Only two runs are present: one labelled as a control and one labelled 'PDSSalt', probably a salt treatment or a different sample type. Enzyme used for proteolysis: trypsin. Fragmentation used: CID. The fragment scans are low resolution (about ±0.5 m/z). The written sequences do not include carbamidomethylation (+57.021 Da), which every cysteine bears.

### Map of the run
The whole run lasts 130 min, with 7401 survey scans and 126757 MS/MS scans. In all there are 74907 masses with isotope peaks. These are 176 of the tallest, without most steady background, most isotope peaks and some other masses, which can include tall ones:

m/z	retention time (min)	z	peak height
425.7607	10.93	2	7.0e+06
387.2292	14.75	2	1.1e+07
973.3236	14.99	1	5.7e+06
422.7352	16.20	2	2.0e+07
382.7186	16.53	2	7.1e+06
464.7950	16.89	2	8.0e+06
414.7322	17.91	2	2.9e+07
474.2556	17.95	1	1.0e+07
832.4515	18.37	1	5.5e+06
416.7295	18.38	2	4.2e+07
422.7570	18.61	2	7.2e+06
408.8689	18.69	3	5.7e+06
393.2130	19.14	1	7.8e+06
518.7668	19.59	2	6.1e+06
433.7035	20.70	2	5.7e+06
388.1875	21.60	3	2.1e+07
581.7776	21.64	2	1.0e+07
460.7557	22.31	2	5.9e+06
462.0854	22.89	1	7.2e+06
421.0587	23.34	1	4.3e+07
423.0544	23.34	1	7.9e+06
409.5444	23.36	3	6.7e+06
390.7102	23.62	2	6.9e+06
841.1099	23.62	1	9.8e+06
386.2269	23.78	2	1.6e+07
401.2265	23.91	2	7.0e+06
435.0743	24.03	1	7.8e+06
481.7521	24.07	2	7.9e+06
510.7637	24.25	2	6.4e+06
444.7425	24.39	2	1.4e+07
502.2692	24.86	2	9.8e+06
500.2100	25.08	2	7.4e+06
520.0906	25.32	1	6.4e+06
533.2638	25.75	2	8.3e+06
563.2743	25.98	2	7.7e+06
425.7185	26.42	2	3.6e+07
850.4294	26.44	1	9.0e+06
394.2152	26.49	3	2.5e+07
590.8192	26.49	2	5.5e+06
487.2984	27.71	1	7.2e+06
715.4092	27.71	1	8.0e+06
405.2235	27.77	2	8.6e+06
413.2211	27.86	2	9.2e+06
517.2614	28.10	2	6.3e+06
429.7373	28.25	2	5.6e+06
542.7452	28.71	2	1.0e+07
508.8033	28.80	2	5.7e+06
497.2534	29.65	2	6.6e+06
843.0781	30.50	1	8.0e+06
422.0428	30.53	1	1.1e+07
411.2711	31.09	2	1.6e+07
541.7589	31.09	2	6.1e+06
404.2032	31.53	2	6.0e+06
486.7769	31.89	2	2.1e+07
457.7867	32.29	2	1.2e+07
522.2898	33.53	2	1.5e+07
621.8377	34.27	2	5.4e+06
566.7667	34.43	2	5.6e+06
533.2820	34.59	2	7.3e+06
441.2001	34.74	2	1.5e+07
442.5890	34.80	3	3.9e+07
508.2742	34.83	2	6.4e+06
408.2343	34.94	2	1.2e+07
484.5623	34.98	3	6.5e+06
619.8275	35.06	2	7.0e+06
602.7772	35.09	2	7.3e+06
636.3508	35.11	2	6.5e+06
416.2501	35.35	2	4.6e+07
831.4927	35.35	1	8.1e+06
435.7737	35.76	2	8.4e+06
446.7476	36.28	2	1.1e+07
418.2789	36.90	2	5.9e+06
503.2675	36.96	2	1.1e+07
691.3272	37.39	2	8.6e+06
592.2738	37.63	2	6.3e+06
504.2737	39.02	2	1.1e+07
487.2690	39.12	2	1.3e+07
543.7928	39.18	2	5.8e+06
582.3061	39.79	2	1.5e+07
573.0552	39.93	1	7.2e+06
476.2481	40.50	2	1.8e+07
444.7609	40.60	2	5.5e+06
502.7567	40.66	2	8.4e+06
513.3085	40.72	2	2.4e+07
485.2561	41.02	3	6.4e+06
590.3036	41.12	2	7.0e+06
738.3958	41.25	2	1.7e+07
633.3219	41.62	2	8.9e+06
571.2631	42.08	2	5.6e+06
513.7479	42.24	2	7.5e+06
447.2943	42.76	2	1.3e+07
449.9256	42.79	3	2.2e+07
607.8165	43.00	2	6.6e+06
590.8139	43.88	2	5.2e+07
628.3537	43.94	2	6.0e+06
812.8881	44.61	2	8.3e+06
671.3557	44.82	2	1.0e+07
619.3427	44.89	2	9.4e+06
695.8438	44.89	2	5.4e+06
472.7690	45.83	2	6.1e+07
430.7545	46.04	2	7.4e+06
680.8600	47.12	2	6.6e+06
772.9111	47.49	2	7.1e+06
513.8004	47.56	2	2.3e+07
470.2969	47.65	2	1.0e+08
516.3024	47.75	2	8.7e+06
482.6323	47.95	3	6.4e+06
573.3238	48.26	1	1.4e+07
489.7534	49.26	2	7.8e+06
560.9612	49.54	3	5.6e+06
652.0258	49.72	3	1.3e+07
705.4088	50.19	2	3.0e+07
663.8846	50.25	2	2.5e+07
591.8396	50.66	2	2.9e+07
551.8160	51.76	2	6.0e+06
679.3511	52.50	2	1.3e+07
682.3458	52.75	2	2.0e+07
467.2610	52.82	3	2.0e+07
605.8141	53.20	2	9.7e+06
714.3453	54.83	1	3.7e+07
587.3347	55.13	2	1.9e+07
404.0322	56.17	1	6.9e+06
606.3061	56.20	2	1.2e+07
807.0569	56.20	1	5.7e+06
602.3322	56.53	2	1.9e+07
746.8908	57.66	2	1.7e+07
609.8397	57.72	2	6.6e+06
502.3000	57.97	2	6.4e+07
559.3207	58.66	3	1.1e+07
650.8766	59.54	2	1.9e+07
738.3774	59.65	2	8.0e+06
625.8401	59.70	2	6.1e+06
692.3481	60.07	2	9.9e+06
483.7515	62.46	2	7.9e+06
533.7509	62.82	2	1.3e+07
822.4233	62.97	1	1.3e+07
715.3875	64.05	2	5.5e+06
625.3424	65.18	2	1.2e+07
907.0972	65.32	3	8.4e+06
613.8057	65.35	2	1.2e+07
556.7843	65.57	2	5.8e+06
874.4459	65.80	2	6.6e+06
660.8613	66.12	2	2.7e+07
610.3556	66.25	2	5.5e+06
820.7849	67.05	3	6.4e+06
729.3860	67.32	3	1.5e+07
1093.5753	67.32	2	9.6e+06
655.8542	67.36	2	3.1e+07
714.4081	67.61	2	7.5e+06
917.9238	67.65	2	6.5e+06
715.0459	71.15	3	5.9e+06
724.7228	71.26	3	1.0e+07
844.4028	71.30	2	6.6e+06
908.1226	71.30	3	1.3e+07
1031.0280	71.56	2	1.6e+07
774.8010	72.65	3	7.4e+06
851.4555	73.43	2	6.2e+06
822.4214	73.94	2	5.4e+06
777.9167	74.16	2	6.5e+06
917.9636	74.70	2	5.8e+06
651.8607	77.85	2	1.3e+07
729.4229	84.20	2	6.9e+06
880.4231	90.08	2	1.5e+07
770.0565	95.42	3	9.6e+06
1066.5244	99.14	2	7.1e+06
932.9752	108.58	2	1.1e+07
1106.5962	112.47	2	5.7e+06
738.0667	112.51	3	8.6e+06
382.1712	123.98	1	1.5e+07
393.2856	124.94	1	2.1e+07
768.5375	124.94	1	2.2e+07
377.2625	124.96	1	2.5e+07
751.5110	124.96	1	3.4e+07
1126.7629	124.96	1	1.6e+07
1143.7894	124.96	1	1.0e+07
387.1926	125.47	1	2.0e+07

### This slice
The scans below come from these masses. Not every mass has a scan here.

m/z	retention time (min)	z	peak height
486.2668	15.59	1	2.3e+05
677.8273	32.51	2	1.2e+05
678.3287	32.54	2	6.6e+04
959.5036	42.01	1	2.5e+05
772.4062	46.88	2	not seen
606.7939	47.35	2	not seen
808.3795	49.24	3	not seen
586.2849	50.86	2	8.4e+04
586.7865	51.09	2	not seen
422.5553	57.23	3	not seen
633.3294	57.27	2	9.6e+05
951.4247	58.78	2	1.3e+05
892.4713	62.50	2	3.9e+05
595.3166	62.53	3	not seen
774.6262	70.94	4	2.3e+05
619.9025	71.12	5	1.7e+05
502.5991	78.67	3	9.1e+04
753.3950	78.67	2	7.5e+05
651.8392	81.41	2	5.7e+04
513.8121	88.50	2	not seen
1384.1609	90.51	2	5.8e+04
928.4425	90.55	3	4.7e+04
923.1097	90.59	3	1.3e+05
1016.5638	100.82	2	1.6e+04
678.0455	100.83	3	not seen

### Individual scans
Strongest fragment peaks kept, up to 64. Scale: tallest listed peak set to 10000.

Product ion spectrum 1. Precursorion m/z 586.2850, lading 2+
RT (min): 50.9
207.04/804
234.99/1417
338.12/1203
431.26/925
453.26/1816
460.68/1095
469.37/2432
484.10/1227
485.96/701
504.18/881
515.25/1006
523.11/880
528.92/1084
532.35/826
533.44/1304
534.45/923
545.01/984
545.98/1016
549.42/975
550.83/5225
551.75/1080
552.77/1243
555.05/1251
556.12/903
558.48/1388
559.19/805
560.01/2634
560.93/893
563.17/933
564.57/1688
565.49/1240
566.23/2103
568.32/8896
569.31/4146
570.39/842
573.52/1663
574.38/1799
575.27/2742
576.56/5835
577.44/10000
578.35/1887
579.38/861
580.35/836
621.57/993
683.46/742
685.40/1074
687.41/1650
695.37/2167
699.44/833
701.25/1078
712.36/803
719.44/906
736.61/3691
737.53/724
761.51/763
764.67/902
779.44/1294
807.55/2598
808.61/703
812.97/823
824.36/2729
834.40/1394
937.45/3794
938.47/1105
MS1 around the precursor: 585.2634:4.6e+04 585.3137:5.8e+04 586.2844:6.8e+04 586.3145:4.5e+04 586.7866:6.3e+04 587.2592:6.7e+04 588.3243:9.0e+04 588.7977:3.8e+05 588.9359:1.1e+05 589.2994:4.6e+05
Candidates:
* AYLEELDYR (confidence 0.99)
Identified fragments: {"577.44": "prec-H2O^2+", "550.83": "y_8^2+", "937.45": "y_7", "824.36": "y_6", "469.37": "y_7^2+", "695.37": "y_5", "566.23": "y_4", "453.26": "y_3", "234.99": "b_2", "834.40": "b_7", "338.12": "y_2", "938.47": "y_7 13C", "701.25": "b_6-H2O", "719.44": "b_6", "207.04": "a_2"}

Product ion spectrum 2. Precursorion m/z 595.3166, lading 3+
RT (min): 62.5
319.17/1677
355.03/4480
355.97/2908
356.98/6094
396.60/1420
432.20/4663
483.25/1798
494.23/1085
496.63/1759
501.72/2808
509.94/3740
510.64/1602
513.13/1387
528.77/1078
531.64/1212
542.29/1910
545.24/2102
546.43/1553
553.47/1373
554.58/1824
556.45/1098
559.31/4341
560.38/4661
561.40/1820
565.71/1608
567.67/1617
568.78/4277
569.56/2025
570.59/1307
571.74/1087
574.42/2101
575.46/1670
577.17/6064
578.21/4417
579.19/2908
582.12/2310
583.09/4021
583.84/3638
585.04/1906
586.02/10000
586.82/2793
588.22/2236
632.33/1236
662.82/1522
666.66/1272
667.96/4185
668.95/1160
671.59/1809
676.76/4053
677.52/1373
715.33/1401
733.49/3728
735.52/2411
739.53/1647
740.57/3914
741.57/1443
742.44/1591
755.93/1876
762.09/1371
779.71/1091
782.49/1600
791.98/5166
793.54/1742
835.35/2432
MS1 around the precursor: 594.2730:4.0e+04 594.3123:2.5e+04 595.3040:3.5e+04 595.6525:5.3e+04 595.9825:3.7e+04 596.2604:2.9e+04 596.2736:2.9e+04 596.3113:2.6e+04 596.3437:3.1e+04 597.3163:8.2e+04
Candidates:
* LLQSPDQPICSIIGSR (confidence 0.99)
Identified fragments: {"577.17": "b_10^2+", "432.20": "y_4", "355.03": "b_3", "676.76": "b_12^2+", "733.49": "b_13^2+", "501.72": "y_9^2+", "545.24": "y_5", "496.63": "b_9^2+", "319.17": "y_3", "565.71": "y_10^2+", "715.33": "y_13^2+", "632.33": "y_6"}

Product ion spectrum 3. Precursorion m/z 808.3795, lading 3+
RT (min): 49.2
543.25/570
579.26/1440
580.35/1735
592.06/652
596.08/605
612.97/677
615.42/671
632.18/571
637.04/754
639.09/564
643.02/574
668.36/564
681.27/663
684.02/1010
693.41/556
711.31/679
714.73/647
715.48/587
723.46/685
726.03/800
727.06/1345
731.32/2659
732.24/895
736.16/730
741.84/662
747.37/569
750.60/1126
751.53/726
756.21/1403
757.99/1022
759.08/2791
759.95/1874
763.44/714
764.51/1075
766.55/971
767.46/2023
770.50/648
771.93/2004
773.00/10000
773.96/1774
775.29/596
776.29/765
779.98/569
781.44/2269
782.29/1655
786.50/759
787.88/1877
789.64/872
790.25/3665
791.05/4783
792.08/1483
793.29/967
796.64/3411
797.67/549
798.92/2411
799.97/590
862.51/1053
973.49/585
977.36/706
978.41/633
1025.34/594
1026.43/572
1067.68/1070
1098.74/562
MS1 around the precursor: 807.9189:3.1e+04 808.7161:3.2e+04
Candidates:
* VQLVEVGSSSAGSASSDMPSSSTPR (confidence 0.80)
Identified fragments: {"731.32": "y_7", "781.44": "b_17^2+", "1067.68": "b_23-H2O^2+", "862.51": "y_8", "684.02": "y_14^2+", "732.24": "y_7 13C", "977.36": "y_9", "668.36": "b_6", "1098.74": "y_23^2+"}

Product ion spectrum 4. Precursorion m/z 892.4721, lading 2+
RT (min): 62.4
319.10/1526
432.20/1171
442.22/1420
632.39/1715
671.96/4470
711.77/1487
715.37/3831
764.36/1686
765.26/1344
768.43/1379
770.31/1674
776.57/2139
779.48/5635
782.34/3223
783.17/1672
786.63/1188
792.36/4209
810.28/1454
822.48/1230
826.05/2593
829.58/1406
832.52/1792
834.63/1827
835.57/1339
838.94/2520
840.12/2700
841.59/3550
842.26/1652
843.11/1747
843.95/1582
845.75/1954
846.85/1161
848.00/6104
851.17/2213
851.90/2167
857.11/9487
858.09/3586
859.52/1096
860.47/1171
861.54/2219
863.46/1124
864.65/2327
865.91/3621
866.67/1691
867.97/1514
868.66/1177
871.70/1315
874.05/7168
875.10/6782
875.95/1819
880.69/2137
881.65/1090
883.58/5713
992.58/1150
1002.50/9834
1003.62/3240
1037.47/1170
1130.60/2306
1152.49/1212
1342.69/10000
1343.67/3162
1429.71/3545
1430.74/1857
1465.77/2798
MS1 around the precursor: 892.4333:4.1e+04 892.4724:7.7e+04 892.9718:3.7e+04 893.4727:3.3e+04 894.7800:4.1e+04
The same neutral mass as scan 2, in a different charge state and at about the same time. Shared peaks include that scan's y_3, y_4, y_6 and y_13^2+.
Candidates:
* LLQSPDQPICSIIGSR (confidence 0.99)
Identified fragments: {"1342.69": "y_12", "1002.50": "y_9", "883.58": "prec-H2O^2+", "779.48": "y_14^2+", "671.96": "y_12^2+", "792.36": "y_7", "715.37": "y_13^2+", "1429.71": "y_13", "1003.62": "y_9 13C", "782.34": "b_7", "1343.67": "y_12 13C", "1465.77": "b_13", "1130.60": "y_10", "861.54": "b_8-H2O", "1430.74": "y_13 13C", "632.39": "y_6", "764.36": "b_7-H2O", "783.17": "b_7 13C", "319.10": "y_3", "442.22": "b_4", "1152.49": "b_10", "432.20": "y_4", "992.58": "b_9"}

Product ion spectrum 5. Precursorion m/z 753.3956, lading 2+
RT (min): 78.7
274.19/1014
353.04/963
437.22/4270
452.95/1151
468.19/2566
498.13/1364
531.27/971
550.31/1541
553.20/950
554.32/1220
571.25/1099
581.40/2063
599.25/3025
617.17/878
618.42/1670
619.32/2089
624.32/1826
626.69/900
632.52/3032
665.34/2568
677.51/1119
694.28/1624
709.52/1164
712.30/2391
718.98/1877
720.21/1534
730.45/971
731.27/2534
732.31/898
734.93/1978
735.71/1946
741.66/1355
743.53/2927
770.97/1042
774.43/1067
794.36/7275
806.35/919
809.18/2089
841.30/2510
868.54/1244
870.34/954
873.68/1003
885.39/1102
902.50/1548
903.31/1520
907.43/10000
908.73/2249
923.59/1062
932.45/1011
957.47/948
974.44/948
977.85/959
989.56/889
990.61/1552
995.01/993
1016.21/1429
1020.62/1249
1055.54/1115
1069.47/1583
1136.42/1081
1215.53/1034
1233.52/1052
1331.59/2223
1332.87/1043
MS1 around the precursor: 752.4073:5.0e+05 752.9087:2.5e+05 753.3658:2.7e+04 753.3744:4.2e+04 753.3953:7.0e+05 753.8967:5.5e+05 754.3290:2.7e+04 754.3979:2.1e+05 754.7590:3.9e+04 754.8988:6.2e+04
Candidates:
* EIQDILEDIYVR (confidence 0.99)
Identified fragments: {"907.43": "y_7", "794.36": "y_6", "437.22": "y_3", "632.52": "y_10^2+", "599.25": "b_5", "665.34": "y_5", "468.19": "b_4-H2O", "841.30": "b_7", "712.30": "b_6", "1331.59": "b_11", "694.28": "b_6-H2O", "1069.47": "b_9", "550.31": "y_4", "1020.62": "y_8", "571.25": "a_5", "1215.53": "b_10-NH3", "274.19": "y_2", "353.04": "b_3-H2O"}

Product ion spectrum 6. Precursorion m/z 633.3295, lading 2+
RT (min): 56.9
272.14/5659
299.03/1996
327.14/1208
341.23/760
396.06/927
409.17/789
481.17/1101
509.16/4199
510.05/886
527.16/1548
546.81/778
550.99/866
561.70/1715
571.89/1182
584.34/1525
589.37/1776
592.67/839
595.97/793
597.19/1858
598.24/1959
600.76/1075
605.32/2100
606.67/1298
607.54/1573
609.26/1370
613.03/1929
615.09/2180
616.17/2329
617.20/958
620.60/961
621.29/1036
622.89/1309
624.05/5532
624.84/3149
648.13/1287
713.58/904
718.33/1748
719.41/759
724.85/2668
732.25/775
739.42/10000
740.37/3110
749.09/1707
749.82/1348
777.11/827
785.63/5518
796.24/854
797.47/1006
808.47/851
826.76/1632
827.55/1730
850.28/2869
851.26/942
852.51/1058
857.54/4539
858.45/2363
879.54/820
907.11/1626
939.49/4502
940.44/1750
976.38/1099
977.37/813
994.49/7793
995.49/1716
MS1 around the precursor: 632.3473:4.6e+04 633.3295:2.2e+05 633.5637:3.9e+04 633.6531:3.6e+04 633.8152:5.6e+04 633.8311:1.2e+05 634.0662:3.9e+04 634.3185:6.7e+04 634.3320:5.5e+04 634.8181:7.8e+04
Candidates:
* YYSLPALADPR (confidence 0.99)
Identified fragments: {"739.42": "y_7", "994.49": "b_9", "272.14": "y_2", "624.05": "prec-H2O^2+", "939.49": "y_9", "509.16": "b_4-H2O", "740.37": "y_7 13C", "299.03": "a_2", "940.44": "y_9 13C", "995.49": "b_9 13C", "527.16": "b_4", "327.14": "b_2", "976.38": "b_9-H2O", "852.51": "y_8", "396.06": "b_3-H2O", "510.05": "b_4-H2O 13C", "808.47": "b_7", "879.54": "b_8", "977.37": "b_9-H2O 13C"}

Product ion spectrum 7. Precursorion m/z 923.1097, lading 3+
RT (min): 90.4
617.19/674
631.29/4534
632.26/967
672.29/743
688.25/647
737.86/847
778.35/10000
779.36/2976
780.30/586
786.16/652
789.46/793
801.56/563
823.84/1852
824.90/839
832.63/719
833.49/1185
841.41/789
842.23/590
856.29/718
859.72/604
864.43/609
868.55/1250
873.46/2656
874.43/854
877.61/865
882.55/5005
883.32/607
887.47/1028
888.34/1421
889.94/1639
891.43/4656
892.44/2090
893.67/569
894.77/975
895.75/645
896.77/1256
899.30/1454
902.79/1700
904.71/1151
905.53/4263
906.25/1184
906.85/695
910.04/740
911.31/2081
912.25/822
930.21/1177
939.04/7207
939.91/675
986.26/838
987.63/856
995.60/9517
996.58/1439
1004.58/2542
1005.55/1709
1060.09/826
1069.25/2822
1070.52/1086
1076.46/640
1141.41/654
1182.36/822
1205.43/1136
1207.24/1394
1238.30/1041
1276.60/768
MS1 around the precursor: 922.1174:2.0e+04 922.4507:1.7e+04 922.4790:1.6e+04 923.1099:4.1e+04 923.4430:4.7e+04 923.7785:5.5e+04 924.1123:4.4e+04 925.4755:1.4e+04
Candidates:
* LTICEGEDGTESSLGDVLIFPDMIR (confidence 0.90)
Identified fragments: {"778.35": "y_6", "995.60": "b_19^2+", "939.04": "b_18^2+", "882.55": "b_17^2+", "891.43": "y_7", "631.29": "y_5", "779.36": "y_6 13C", "1069.25": "b_20^2+", "873.46": "y_7-H2O or b_17-H2O^2+", "1004.58": "y_8", "892.44": "y_7 13C", "823.84": "b_16-H2O^2+", "1005.55": "y_8 13C", "1205.43": "b_11", "632.26": "y_5 13C", "1060.09": "b_20-H2O^2+", "617.19": "b_5", "1076.46": "b_10"}

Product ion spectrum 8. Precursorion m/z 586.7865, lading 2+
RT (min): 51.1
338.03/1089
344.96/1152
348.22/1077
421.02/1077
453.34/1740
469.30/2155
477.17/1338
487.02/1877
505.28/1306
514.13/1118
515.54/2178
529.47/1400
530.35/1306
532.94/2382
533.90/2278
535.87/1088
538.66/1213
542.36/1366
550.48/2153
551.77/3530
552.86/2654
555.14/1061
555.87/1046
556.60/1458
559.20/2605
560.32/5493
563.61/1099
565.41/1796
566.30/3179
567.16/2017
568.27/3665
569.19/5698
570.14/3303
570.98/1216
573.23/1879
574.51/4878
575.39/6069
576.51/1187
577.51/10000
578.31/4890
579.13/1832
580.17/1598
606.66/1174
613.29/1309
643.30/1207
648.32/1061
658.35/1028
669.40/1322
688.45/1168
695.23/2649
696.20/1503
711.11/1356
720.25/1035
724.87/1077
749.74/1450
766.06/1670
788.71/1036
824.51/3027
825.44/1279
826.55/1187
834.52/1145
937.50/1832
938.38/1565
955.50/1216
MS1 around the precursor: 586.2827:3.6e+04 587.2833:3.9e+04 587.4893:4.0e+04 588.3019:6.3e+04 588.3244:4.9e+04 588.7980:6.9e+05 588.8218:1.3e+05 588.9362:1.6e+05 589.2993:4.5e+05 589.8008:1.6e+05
Candidates:
* AYLEELDYR at M+1 (confidence 0.99)
Identified fragments: {"577.51": "prec-H2O^2+", "566.30": "y_4", "824.51": "y_6", "695.23": "y_5", "937.50": "y_7", "453.34": "y_3", "696.20": "y_5 13C", "477.17": "b_4", "825.44": "y_6 13C", "834.52": "b_7", "338.03": "y_2", "348.22": "b_3"}

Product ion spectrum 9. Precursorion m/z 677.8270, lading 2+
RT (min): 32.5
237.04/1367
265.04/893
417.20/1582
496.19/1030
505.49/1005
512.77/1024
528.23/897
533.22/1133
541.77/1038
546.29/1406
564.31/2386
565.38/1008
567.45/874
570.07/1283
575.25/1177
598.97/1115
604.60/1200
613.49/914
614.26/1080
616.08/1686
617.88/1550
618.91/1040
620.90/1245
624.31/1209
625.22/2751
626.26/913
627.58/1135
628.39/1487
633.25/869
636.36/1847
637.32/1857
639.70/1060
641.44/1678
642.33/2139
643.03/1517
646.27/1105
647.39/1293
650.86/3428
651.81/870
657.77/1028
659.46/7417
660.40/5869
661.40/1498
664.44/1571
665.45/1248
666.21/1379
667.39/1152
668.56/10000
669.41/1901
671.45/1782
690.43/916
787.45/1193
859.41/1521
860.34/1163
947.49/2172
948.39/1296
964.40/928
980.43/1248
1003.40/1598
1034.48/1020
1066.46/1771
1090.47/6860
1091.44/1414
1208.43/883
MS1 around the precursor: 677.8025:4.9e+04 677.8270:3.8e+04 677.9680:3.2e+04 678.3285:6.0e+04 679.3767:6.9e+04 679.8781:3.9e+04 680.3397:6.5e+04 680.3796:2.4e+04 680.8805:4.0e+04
Candidates:
* TYSTDQLEAAQK (confidence 0.99)
Identified fragments: {"668.56": "prec-H2O^2+", "659.46": "y_6", "1090.47": "y_10", "642.33": "y_6-NH3", "1003.40": "y_9", "417.20": "y_4", "1091.44": "y_10 13C", "546.29": "y_5", "237.04": "a_2", "787.45": "y_7", "528.23": "y_5-H2O", "265.04": "b_2", "1208.43": "b_11"}

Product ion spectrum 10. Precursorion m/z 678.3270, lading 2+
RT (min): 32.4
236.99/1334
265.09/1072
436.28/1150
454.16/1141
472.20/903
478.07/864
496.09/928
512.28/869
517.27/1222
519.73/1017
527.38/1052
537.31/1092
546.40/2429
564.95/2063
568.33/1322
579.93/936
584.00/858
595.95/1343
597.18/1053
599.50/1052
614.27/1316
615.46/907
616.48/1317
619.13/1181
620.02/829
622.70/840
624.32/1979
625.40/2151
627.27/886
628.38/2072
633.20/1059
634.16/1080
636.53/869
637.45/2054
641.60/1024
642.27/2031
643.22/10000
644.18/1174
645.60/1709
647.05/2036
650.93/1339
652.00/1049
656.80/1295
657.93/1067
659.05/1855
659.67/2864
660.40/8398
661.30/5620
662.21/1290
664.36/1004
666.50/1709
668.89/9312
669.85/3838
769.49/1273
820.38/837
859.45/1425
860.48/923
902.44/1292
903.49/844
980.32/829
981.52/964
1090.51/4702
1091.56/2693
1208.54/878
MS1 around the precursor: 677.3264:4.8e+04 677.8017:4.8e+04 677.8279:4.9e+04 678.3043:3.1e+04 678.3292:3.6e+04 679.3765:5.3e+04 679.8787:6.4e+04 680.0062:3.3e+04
Candidates:
* TYSTDQLEAAQK at M+1 (confidence 0.99)
Identified fragments: {"668.89": "prec-H2O^2+", "1090.51": "y_10", "1091.56": "y_10 13C", "546.40": "y_5", "568.33": "b_5", "902.44": "y_8", "769.49": "y_7-H2O", "265.09": "b_2", "1208.54": "b_11", "903.49": "y_8 13C"}

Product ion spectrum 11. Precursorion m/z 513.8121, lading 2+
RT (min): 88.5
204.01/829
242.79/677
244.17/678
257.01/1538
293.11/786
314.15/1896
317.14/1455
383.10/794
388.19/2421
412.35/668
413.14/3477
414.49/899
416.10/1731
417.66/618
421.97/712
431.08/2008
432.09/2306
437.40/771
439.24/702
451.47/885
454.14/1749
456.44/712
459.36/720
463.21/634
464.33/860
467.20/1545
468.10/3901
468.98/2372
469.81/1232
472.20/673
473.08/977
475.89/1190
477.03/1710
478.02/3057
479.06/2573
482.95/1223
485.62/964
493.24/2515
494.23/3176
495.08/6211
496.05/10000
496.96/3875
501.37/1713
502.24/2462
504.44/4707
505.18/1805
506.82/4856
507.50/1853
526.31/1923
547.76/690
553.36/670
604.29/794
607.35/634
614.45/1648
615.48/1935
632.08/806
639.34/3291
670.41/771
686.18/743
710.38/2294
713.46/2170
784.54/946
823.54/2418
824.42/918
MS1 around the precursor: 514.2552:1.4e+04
Candidates:
* (ac)-AEAVLLALGK (confidence 0.99)
Identified fragments: {"504.44": "prec-H2O^2+", "413.14": "b_4", "639.34": "b_6", "388.19": "y_4", "823.54": "b_8", "710.38": "b_7", "713.46": "y_7", "526.31": "b_5", "314.15": "b_3", "501.37": "y_5", "614.45": "y_6", "317.14": "y_3", "784.54": "y_8", "824.42": "b_8 13C", "204.01": "y_2"}

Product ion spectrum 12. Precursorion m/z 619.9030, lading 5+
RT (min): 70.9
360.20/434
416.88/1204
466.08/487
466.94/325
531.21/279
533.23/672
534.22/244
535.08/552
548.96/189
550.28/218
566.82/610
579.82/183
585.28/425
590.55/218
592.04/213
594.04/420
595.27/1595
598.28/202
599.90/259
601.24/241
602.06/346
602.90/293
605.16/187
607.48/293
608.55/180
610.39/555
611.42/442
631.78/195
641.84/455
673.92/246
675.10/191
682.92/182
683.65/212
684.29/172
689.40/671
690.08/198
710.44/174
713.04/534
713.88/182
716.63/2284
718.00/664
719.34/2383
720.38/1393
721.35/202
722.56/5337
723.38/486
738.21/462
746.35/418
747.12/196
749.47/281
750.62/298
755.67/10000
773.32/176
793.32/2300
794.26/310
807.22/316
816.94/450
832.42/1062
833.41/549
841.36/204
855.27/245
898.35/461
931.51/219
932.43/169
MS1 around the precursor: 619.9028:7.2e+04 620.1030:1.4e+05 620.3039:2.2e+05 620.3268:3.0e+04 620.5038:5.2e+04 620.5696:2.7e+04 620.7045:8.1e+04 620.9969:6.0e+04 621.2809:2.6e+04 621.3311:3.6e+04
Candidates:
* LNFDALN(deam)GDKDHGGVHDGTTVVLWEWAK (confidence 0.45)
* LN(deam)FDALNGDKDHGGVHDGTTVVLWEWAK (confidence 0.15)
Identified fragments (first sequence): {"755.67": "b_22^3+", "722.56": "b_21^3+", "719.34": "y_5", "793.32": "b_23^3+", "720.38": "y_5 13C", "416.88": "y_6^2+", "832.42": "y_6", "833.41": "y_6 13C", "931.51": "y_7"}

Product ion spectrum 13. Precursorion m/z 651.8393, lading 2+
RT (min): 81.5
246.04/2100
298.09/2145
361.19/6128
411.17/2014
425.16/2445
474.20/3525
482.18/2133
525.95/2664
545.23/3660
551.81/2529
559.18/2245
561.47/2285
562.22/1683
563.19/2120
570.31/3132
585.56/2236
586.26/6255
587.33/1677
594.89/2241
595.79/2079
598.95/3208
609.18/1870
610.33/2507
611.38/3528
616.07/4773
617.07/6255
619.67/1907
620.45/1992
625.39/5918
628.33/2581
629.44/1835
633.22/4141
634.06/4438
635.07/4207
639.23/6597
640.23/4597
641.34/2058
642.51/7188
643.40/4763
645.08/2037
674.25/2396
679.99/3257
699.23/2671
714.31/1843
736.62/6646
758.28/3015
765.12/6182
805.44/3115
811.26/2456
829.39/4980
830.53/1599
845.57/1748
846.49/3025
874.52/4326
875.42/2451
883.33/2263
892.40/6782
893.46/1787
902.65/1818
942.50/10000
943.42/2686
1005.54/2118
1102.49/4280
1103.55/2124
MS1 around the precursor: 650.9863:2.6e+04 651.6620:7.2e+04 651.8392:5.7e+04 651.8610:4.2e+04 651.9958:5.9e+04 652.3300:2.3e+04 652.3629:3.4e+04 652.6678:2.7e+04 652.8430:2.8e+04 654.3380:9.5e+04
Candidates:
* (ac)-ALAISMEAIDAR (confidence 0.99)
Identified fragments: {"942.50": "b_9", "892.40": "y_8", "361.19": "y_3", "829.39": "b_8", "545.23": "y_5", "474.20": "y_4", "805.44": "y_7", "758.28": "b_7", "943.42": "b_9 13C", "674.25": "y_6", "298.09": "b_3", "1005.54": "y_9", "246.04": "y_2", "411.17": "b_4", "893.46": "y_8 13C", "830.53": "b_8 13C"}

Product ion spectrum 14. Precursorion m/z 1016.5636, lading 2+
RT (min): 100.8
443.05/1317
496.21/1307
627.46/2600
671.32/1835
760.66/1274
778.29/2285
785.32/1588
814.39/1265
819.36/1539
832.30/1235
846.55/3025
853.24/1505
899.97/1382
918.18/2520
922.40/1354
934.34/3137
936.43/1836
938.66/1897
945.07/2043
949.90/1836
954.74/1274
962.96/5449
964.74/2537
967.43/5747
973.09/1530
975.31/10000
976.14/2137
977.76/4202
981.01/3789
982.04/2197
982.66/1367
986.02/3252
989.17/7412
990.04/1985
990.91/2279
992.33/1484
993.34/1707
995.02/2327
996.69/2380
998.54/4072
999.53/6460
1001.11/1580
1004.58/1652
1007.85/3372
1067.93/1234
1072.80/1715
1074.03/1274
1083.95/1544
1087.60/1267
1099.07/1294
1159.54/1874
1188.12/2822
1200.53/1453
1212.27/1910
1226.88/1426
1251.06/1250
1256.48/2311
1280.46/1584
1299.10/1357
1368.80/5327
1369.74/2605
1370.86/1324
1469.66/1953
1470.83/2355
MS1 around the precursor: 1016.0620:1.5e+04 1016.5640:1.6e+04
Candidates:
* YALTITPLAMSLEELLPR at M+1 (confidence 0.35)
Identified fragments: {"1368.80": "y_12", "934.34": "y_17^2+", "1369.74": "y_12 13C", "627.46": "y_5", "1469.66": "y_13", "760.66": "b_7", "1087.60": "y_9"}

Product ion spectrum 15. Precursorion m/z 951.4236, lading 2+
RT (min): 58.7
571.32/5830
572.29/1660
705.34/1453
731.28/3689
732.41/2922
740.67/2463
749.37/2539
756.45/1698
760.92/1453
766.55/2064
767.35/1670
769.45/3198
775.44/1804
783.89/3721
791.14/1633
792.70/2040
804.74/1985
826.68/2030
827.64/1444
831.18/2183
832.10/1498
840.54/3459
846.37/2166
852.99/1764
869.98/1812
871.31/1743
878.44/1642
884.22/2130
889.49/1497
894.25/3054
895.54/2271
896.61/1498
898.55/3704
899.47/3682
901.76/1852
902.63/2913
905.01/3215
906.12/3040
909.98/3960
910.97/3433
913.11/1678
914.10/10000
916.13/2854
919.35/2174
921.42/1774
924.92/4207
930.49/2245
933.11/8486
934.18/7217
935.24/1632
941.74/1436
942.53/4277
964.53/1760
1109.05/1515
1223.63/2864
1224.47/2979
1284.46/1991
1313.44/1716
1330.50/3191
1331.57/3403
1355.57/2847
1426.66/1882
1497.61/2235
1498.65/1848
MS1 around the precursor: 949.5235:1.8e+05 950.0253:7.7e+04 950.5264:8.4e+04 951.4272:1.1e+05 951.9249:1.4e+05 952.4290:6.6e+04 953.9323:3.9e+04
Candidates:
* QDYFSDDGKEVAAASLEG (confidence 0.99)
Identified fragments: {"914.10": "b_17^2+", "942.53": "prec-H2O^2+", "1355.57": "b_12", "1497.61": "b_14", "846.37": "y_9", "1284.46": "b_11", "1426.66": "b_13", "1498.65": "b_14 13C", "871.31": "b_7", "756.45": "b_6"}

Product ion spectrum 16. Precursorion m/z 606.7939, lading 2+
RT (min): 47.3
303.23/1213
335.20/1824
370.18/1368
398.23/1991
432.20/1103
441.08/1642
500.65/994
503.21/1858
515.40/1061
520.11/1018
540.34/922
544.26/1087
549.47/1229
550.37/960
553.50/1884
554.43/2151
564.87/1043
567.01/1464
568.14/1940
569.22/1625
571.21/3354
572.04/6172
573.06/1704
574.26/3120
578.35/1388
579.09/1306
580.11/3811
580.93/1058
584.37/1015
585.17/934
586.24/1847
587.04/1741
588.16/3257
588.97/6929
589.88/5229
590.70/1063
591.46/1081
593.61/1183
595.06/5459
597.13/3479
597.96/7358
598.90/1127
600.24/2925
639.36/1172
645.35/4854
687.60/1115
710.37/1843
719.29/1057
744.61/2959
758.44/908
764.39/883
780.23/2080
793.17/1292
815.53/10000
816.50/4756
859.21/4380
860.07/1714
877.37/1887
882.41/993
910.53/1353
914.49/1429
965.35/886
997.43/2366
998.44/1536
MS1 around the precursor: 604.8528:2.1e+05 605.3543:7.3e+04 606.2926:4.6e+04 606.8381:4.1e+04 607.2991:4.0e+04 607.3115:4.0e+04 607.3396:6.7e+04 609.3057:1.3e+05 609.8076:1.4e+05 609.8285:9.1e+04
Candidates:
* DVDYEAALSTK at M+1 (confidence 0.98)
Identified fragments: {"597.13": "prec-H2O^2+", "997.43": "y_9", "877.37": "b_8", "335.20": "y_3", "998.44": "y_9 13C", "719.29": "y_7", "882.41": "y_8", "764.39": "b_7"}

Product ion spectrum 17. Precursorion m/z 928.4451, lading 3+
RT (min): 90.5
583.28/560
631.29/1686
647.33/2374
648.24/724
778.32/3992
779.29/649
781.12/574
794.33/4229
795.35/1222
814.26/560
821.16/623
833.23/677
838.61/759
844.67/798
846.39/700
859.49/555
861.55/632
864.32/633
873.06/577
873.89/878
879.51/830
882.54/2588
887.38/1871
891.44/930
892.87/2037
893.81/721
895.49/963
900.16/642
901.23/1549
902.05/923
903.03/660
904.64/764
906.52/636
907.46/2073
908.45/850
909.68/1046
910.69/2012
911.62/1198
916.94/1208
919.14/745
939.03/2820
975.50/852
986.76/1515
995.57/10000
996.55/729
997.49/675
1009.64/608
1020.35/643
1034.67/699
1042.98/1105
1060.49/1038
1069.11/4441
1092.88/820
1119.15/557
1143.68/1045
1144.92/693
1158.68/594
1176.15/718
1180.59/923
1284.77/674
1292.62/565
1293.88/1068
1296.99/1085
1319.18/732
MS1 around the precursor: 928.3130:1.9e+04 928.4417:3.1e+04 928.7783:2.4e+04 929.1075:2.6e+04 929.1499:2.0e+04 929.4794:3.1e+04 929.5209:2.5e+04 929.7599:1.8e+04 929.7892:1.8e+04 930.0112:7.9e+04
Compared with scan 7, this peptide measures about 16.01 Da heavier. Shared peaks include scan 7's b_17^2+, b_18^2+, b_19^2+ and b_20^2+. Shifted by that mass: that scan's y_5 to 647.33, y_6 to 794.33, y_7 to 907.46.
Candidates:
* LTICEGEDGTESSLGDVLIFPDM(ox)IR (confidence 0.90)
Identified fragments: {"995.57": "b_19^2+", "1069.11": "b_20^2+", "794.33": "y_6", "939.03": "b_18^2+", "882.54": "b_17^2+", "647.33": "y_5", "907.46": "y_7", "795.35": "y_6 13C", "975.50": "b_9", "908.45": "y_7 13C", "648.24": "y_5 13C", "1292.62": "b_12"}

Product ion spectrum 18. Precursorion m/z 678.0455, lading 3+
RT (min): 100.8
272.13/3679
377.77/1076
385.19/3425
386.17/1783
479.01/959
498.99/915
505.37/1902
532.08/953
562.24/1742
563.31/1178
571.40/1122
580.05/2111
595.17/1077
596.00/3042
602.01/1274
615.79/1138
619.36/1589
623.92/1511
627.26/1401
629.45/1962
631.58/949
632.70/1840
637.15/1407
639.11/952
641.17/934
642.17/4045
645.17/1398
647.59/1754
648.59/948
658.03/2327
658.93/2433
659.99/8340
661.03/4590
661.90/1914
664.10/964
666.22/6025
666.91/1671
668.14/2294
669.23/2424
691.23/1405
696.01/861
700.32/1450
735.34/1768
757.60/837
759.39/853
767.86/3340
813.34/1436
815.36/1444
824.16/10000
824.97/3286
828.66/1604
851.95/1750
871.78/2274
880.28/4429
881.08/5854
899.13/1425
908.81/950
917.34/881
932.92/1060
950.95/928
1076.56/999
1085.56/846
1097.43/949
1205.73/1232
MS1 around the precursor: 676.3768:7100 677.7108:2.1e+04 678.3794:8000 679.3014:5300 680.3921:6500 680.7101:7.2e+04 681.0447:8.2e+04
Candidates:
* YALTITPLAMSLEELLPR at M+1 (confidence 0.70)
Identified fragments: {"824.16": "b_15^2+", "880.28": "b_16^2+", "272.13": "y_2", "385.19": "y_3", "767.86": "b_14^2+", "580.05": "y_10^2+", "735.34": "y_13^2+", "562.24": "b_5", "899.13": "y_16^2+", "627.26": "y_5", "479.01": "y_8^2+"}

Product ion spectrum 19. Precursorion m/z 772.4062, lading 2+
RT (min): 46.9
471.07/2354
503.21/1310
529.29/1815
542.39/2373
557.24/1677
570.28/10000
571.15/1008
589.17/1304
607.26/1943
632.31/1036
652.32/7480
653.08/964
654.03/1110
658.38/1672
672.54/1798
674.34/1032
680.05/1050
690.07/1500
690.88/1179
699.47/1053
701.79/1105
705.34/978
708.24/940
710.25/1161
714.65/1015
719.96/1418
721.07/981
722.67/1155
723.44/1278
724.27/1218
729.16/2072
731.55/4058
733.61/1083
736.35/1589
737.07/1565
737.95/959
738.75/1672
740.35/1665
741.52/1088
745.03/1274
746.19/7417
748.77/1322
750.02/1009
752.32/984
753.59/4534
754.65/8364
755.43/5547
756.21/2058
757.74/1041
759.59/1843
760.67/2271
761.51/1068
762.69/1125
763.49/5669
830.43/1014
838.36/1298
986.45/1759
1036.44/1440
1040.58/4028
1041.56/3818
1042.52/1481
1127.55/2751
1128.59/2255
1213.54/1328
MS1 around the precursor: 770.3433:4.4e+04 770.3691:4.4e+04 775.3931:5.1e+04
Candidates:
* ANIARKEATEESPK (confidence 0.80)
Identified fragments: {"763.49": "prec-H2O^2+", "737.07": "y_13^2+", "1213.54": "b_11", "589.17": "y_5", "680.05": "y_12^2+"}

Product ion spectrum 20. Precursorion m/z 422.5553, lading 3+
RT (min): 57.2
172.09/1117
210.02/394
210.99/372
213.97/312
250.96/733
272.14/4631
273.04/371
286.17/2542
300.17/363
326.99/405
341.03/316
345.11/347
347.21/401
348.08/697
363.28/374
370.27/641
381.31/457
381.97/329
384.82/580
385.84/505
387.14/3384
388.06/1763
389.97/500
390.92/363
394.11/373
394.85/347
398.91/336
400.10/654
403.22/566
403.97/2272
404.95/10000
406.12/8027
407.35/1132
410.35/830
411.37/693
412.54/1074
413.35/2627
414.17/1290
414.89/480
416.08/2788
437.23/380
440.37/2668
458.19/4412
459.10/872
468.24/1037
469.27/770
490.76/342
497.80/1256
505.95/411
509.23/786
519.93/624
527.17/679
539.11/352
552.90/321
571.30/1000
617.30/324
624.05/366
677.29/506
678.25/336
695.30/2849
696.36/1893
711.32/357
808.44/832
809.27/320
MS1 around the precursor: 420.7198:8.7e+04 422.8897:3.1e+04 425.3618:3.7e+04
The same neutral mass as scan 6, at another charge and at about the same time. The peaks in common include scan 6's b_4, b_7 and y_2.
Candidates:
* YYSLPALADPR (confidence 0.99)
Identified fragments: {"404.95": "b_7^2+", "272.14": "y_2", "458.19": "y_4", "387.14": "y_3", "695.30": "b_6", "440.37": "b_8^2+", "286.17": "y_5^2+", "497.80": "b_9^2+", "571.30": "y_5", "459.10": "y_4 13C", "808.44": "b_7", "509.23": "b_4-H2O", "527.17": "b_4", "677.29": "b_6-H2O", "809.27": "b_7 13C"}

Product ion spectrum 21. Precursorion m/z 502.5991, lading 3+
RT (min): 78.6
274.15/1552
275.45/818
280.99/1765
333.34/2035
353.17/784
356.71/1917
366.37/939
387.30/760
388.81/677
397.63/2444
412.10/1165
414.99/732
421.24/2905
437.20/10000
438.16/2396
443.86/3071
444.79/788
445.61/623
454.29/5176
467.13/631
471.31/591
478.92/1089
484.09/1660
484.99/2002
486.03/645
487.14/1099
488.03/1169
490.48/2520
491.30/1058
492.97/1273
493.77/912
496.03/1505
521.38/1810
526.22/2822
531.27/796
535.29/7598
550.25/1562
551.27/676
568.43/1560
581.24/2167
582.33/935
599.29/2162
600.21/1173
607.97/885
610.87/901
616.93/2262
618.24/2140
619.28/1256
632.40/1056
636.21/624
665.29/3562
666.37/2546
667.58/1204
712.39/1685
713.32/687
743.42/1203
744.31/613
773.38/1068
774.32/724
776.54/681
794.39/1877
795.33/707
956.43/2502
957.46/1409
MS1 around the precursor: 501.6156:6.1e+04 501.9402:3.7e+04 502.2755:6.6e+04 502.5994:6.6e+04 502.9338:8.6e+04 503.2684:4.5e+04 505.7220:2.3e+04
Same neutral mass as scan 5, in a different charge state and at about the same time. Recurring here: that scan's b_5, b_6, y_2, y_3, y_4, y_5, y_6 and y_10^2+.
Candidates:
* EIQDILEDIYVR (confidence 0.99)
Identified fragments: {"437.20": "y_3", "535.29": "b_9^2+", "454.29": "y_7^2+", "665.29": "y_5", "421.24": "b_7^2+", "526.22": "b_9-H2O^2+", "956.43": "b_8", "397.63": "y_6^2+", "438.16": "y_3 13C", "616.93": "b_10^2+", "581.24": "b_5-H2O", "599.29": "b_5", "333.34": "y_5^2+", "356.71": "b_6^2+", "794.39": "y_6", "712.39": "b_6", "550.25": "y_4", "568.43": "y_9^2+", "274.15": "y_2", "957.46": "b_8 13C", "478.92": "b_8^2+", "632.40": "y_10^2+", "582.33": "b_5-H2O 13C", "607.97": "b_10-H2O^2+", "353.17": "b_3-H2O", "795.33": "y_6 13C", "713.32": "b_6 13C", "388.81": "y_6-H2O^2+", "551.27": "y_4 13C"}

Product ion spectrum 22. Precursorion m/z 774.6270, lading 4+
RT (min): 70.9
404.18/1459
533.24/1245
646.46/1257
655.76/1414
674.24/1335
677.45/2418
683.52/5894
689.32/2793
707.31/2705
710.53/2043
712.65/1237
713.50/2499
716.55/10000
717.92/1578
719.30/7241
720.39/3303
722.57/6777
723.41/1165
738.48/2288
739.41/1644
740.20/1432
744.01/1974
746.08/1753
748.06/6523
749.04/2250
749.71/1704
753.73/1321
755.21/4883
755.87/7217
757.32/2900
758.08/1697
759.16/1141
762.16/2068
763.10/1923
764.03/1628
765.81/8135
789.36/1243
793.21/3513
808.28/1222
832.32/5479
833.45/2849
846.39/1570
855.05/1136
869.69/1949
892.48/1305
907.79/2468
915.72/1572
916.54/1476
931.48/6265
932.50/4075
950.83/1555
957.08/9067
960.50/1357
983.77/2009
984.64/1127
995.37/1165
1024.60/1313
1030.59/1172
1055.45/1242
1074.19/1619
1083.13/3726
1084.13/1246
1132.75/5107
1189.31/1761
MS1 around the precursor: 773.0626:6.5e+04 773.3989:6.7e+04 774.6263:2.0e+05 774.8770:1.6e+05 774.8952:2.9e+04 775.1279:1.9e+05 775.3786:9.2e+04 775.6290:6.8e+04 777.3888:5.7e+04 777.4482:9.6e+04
Candidates:
* LNFDALN(deam)GDKDHGGVHDGTTVVLWEWAK (confidence 0.60)
Identified fragments: {"957.08": "y_26^3+", "719.30": "y_5", "722.57": "b_21^3+", "931.48": "y_7", "832.32": "y_6", "1132.75": "b_22^2+", "1083.13": "b_21^2+", "793.21": "b_23^3+", "720.39": "y_5 13C", "833.45": "y_6 13C", "1189.31": "b_23^2+", "846.39": "b_8 or b_16^2+", "404.18": "y_3", "674.24": "b_6", "1024.60": "b_20-H2O^2+", "533.24": "y_4", "789.36": "b_7", "808.28": "y_22^3+", "1030.59": "y_8"}

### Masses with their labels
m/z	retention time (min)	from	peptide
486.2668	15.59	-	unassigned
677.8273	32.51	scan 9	TYSTDQLEAAQK
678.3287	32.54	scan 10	TYSTDQLEAAQK at M+1
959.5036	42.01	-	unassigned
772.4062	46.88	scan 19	ANIARKEATEESPK (uncertain)
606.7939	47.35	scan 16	DVDYEAALSTK at M+1
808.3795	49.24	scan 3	VQLVEVGSSSAGSASSDMPSSSTPR (uncertain)
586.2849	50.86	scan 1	AYLEELDYR
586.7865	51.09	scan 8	AYLEELDYR at M+1
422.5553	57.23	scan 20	YYSLPALADPR
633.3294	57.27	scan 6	YYSLPALADPR
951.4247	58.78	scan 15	QDYFSDDGKEVAAASLEG
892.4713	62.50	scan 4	LLQSPDQPICSIIGSR
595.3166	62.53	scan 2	LLQSPDQPICSIIGSR
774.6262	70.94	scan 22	LNFDALN(deam)GDKDHGGVHDGTTVVLWEWAK (uncertain)
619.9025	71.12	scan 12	LNFDALN(deam)GDKDHGGVHDGTTVVLWEWAK (only a guess)
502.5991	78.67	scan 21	EIQDILEDIYVR
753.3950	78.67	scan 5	EIQDILEDIYVR
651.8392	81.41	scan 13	(ac)-ALAISMEAIDAR
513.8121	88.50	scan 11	(ac)-AEAVLLALGK
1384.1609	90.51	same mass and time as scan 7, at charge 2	LTICEGEDGTESSLGDVLIFPDMIR
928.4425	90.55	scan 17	LTICEGEDGTESSLGDVLIFPDM(ox)IR
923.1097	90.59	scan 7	LTICEGEDGTESSLGDVLIFPDMIR
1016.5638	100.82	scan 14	YALTITPLAMSLEELLPR at M+1 (only a guess)
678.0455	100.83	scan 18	YALTITPLAMSLEELLPR at M+1 (uncertain)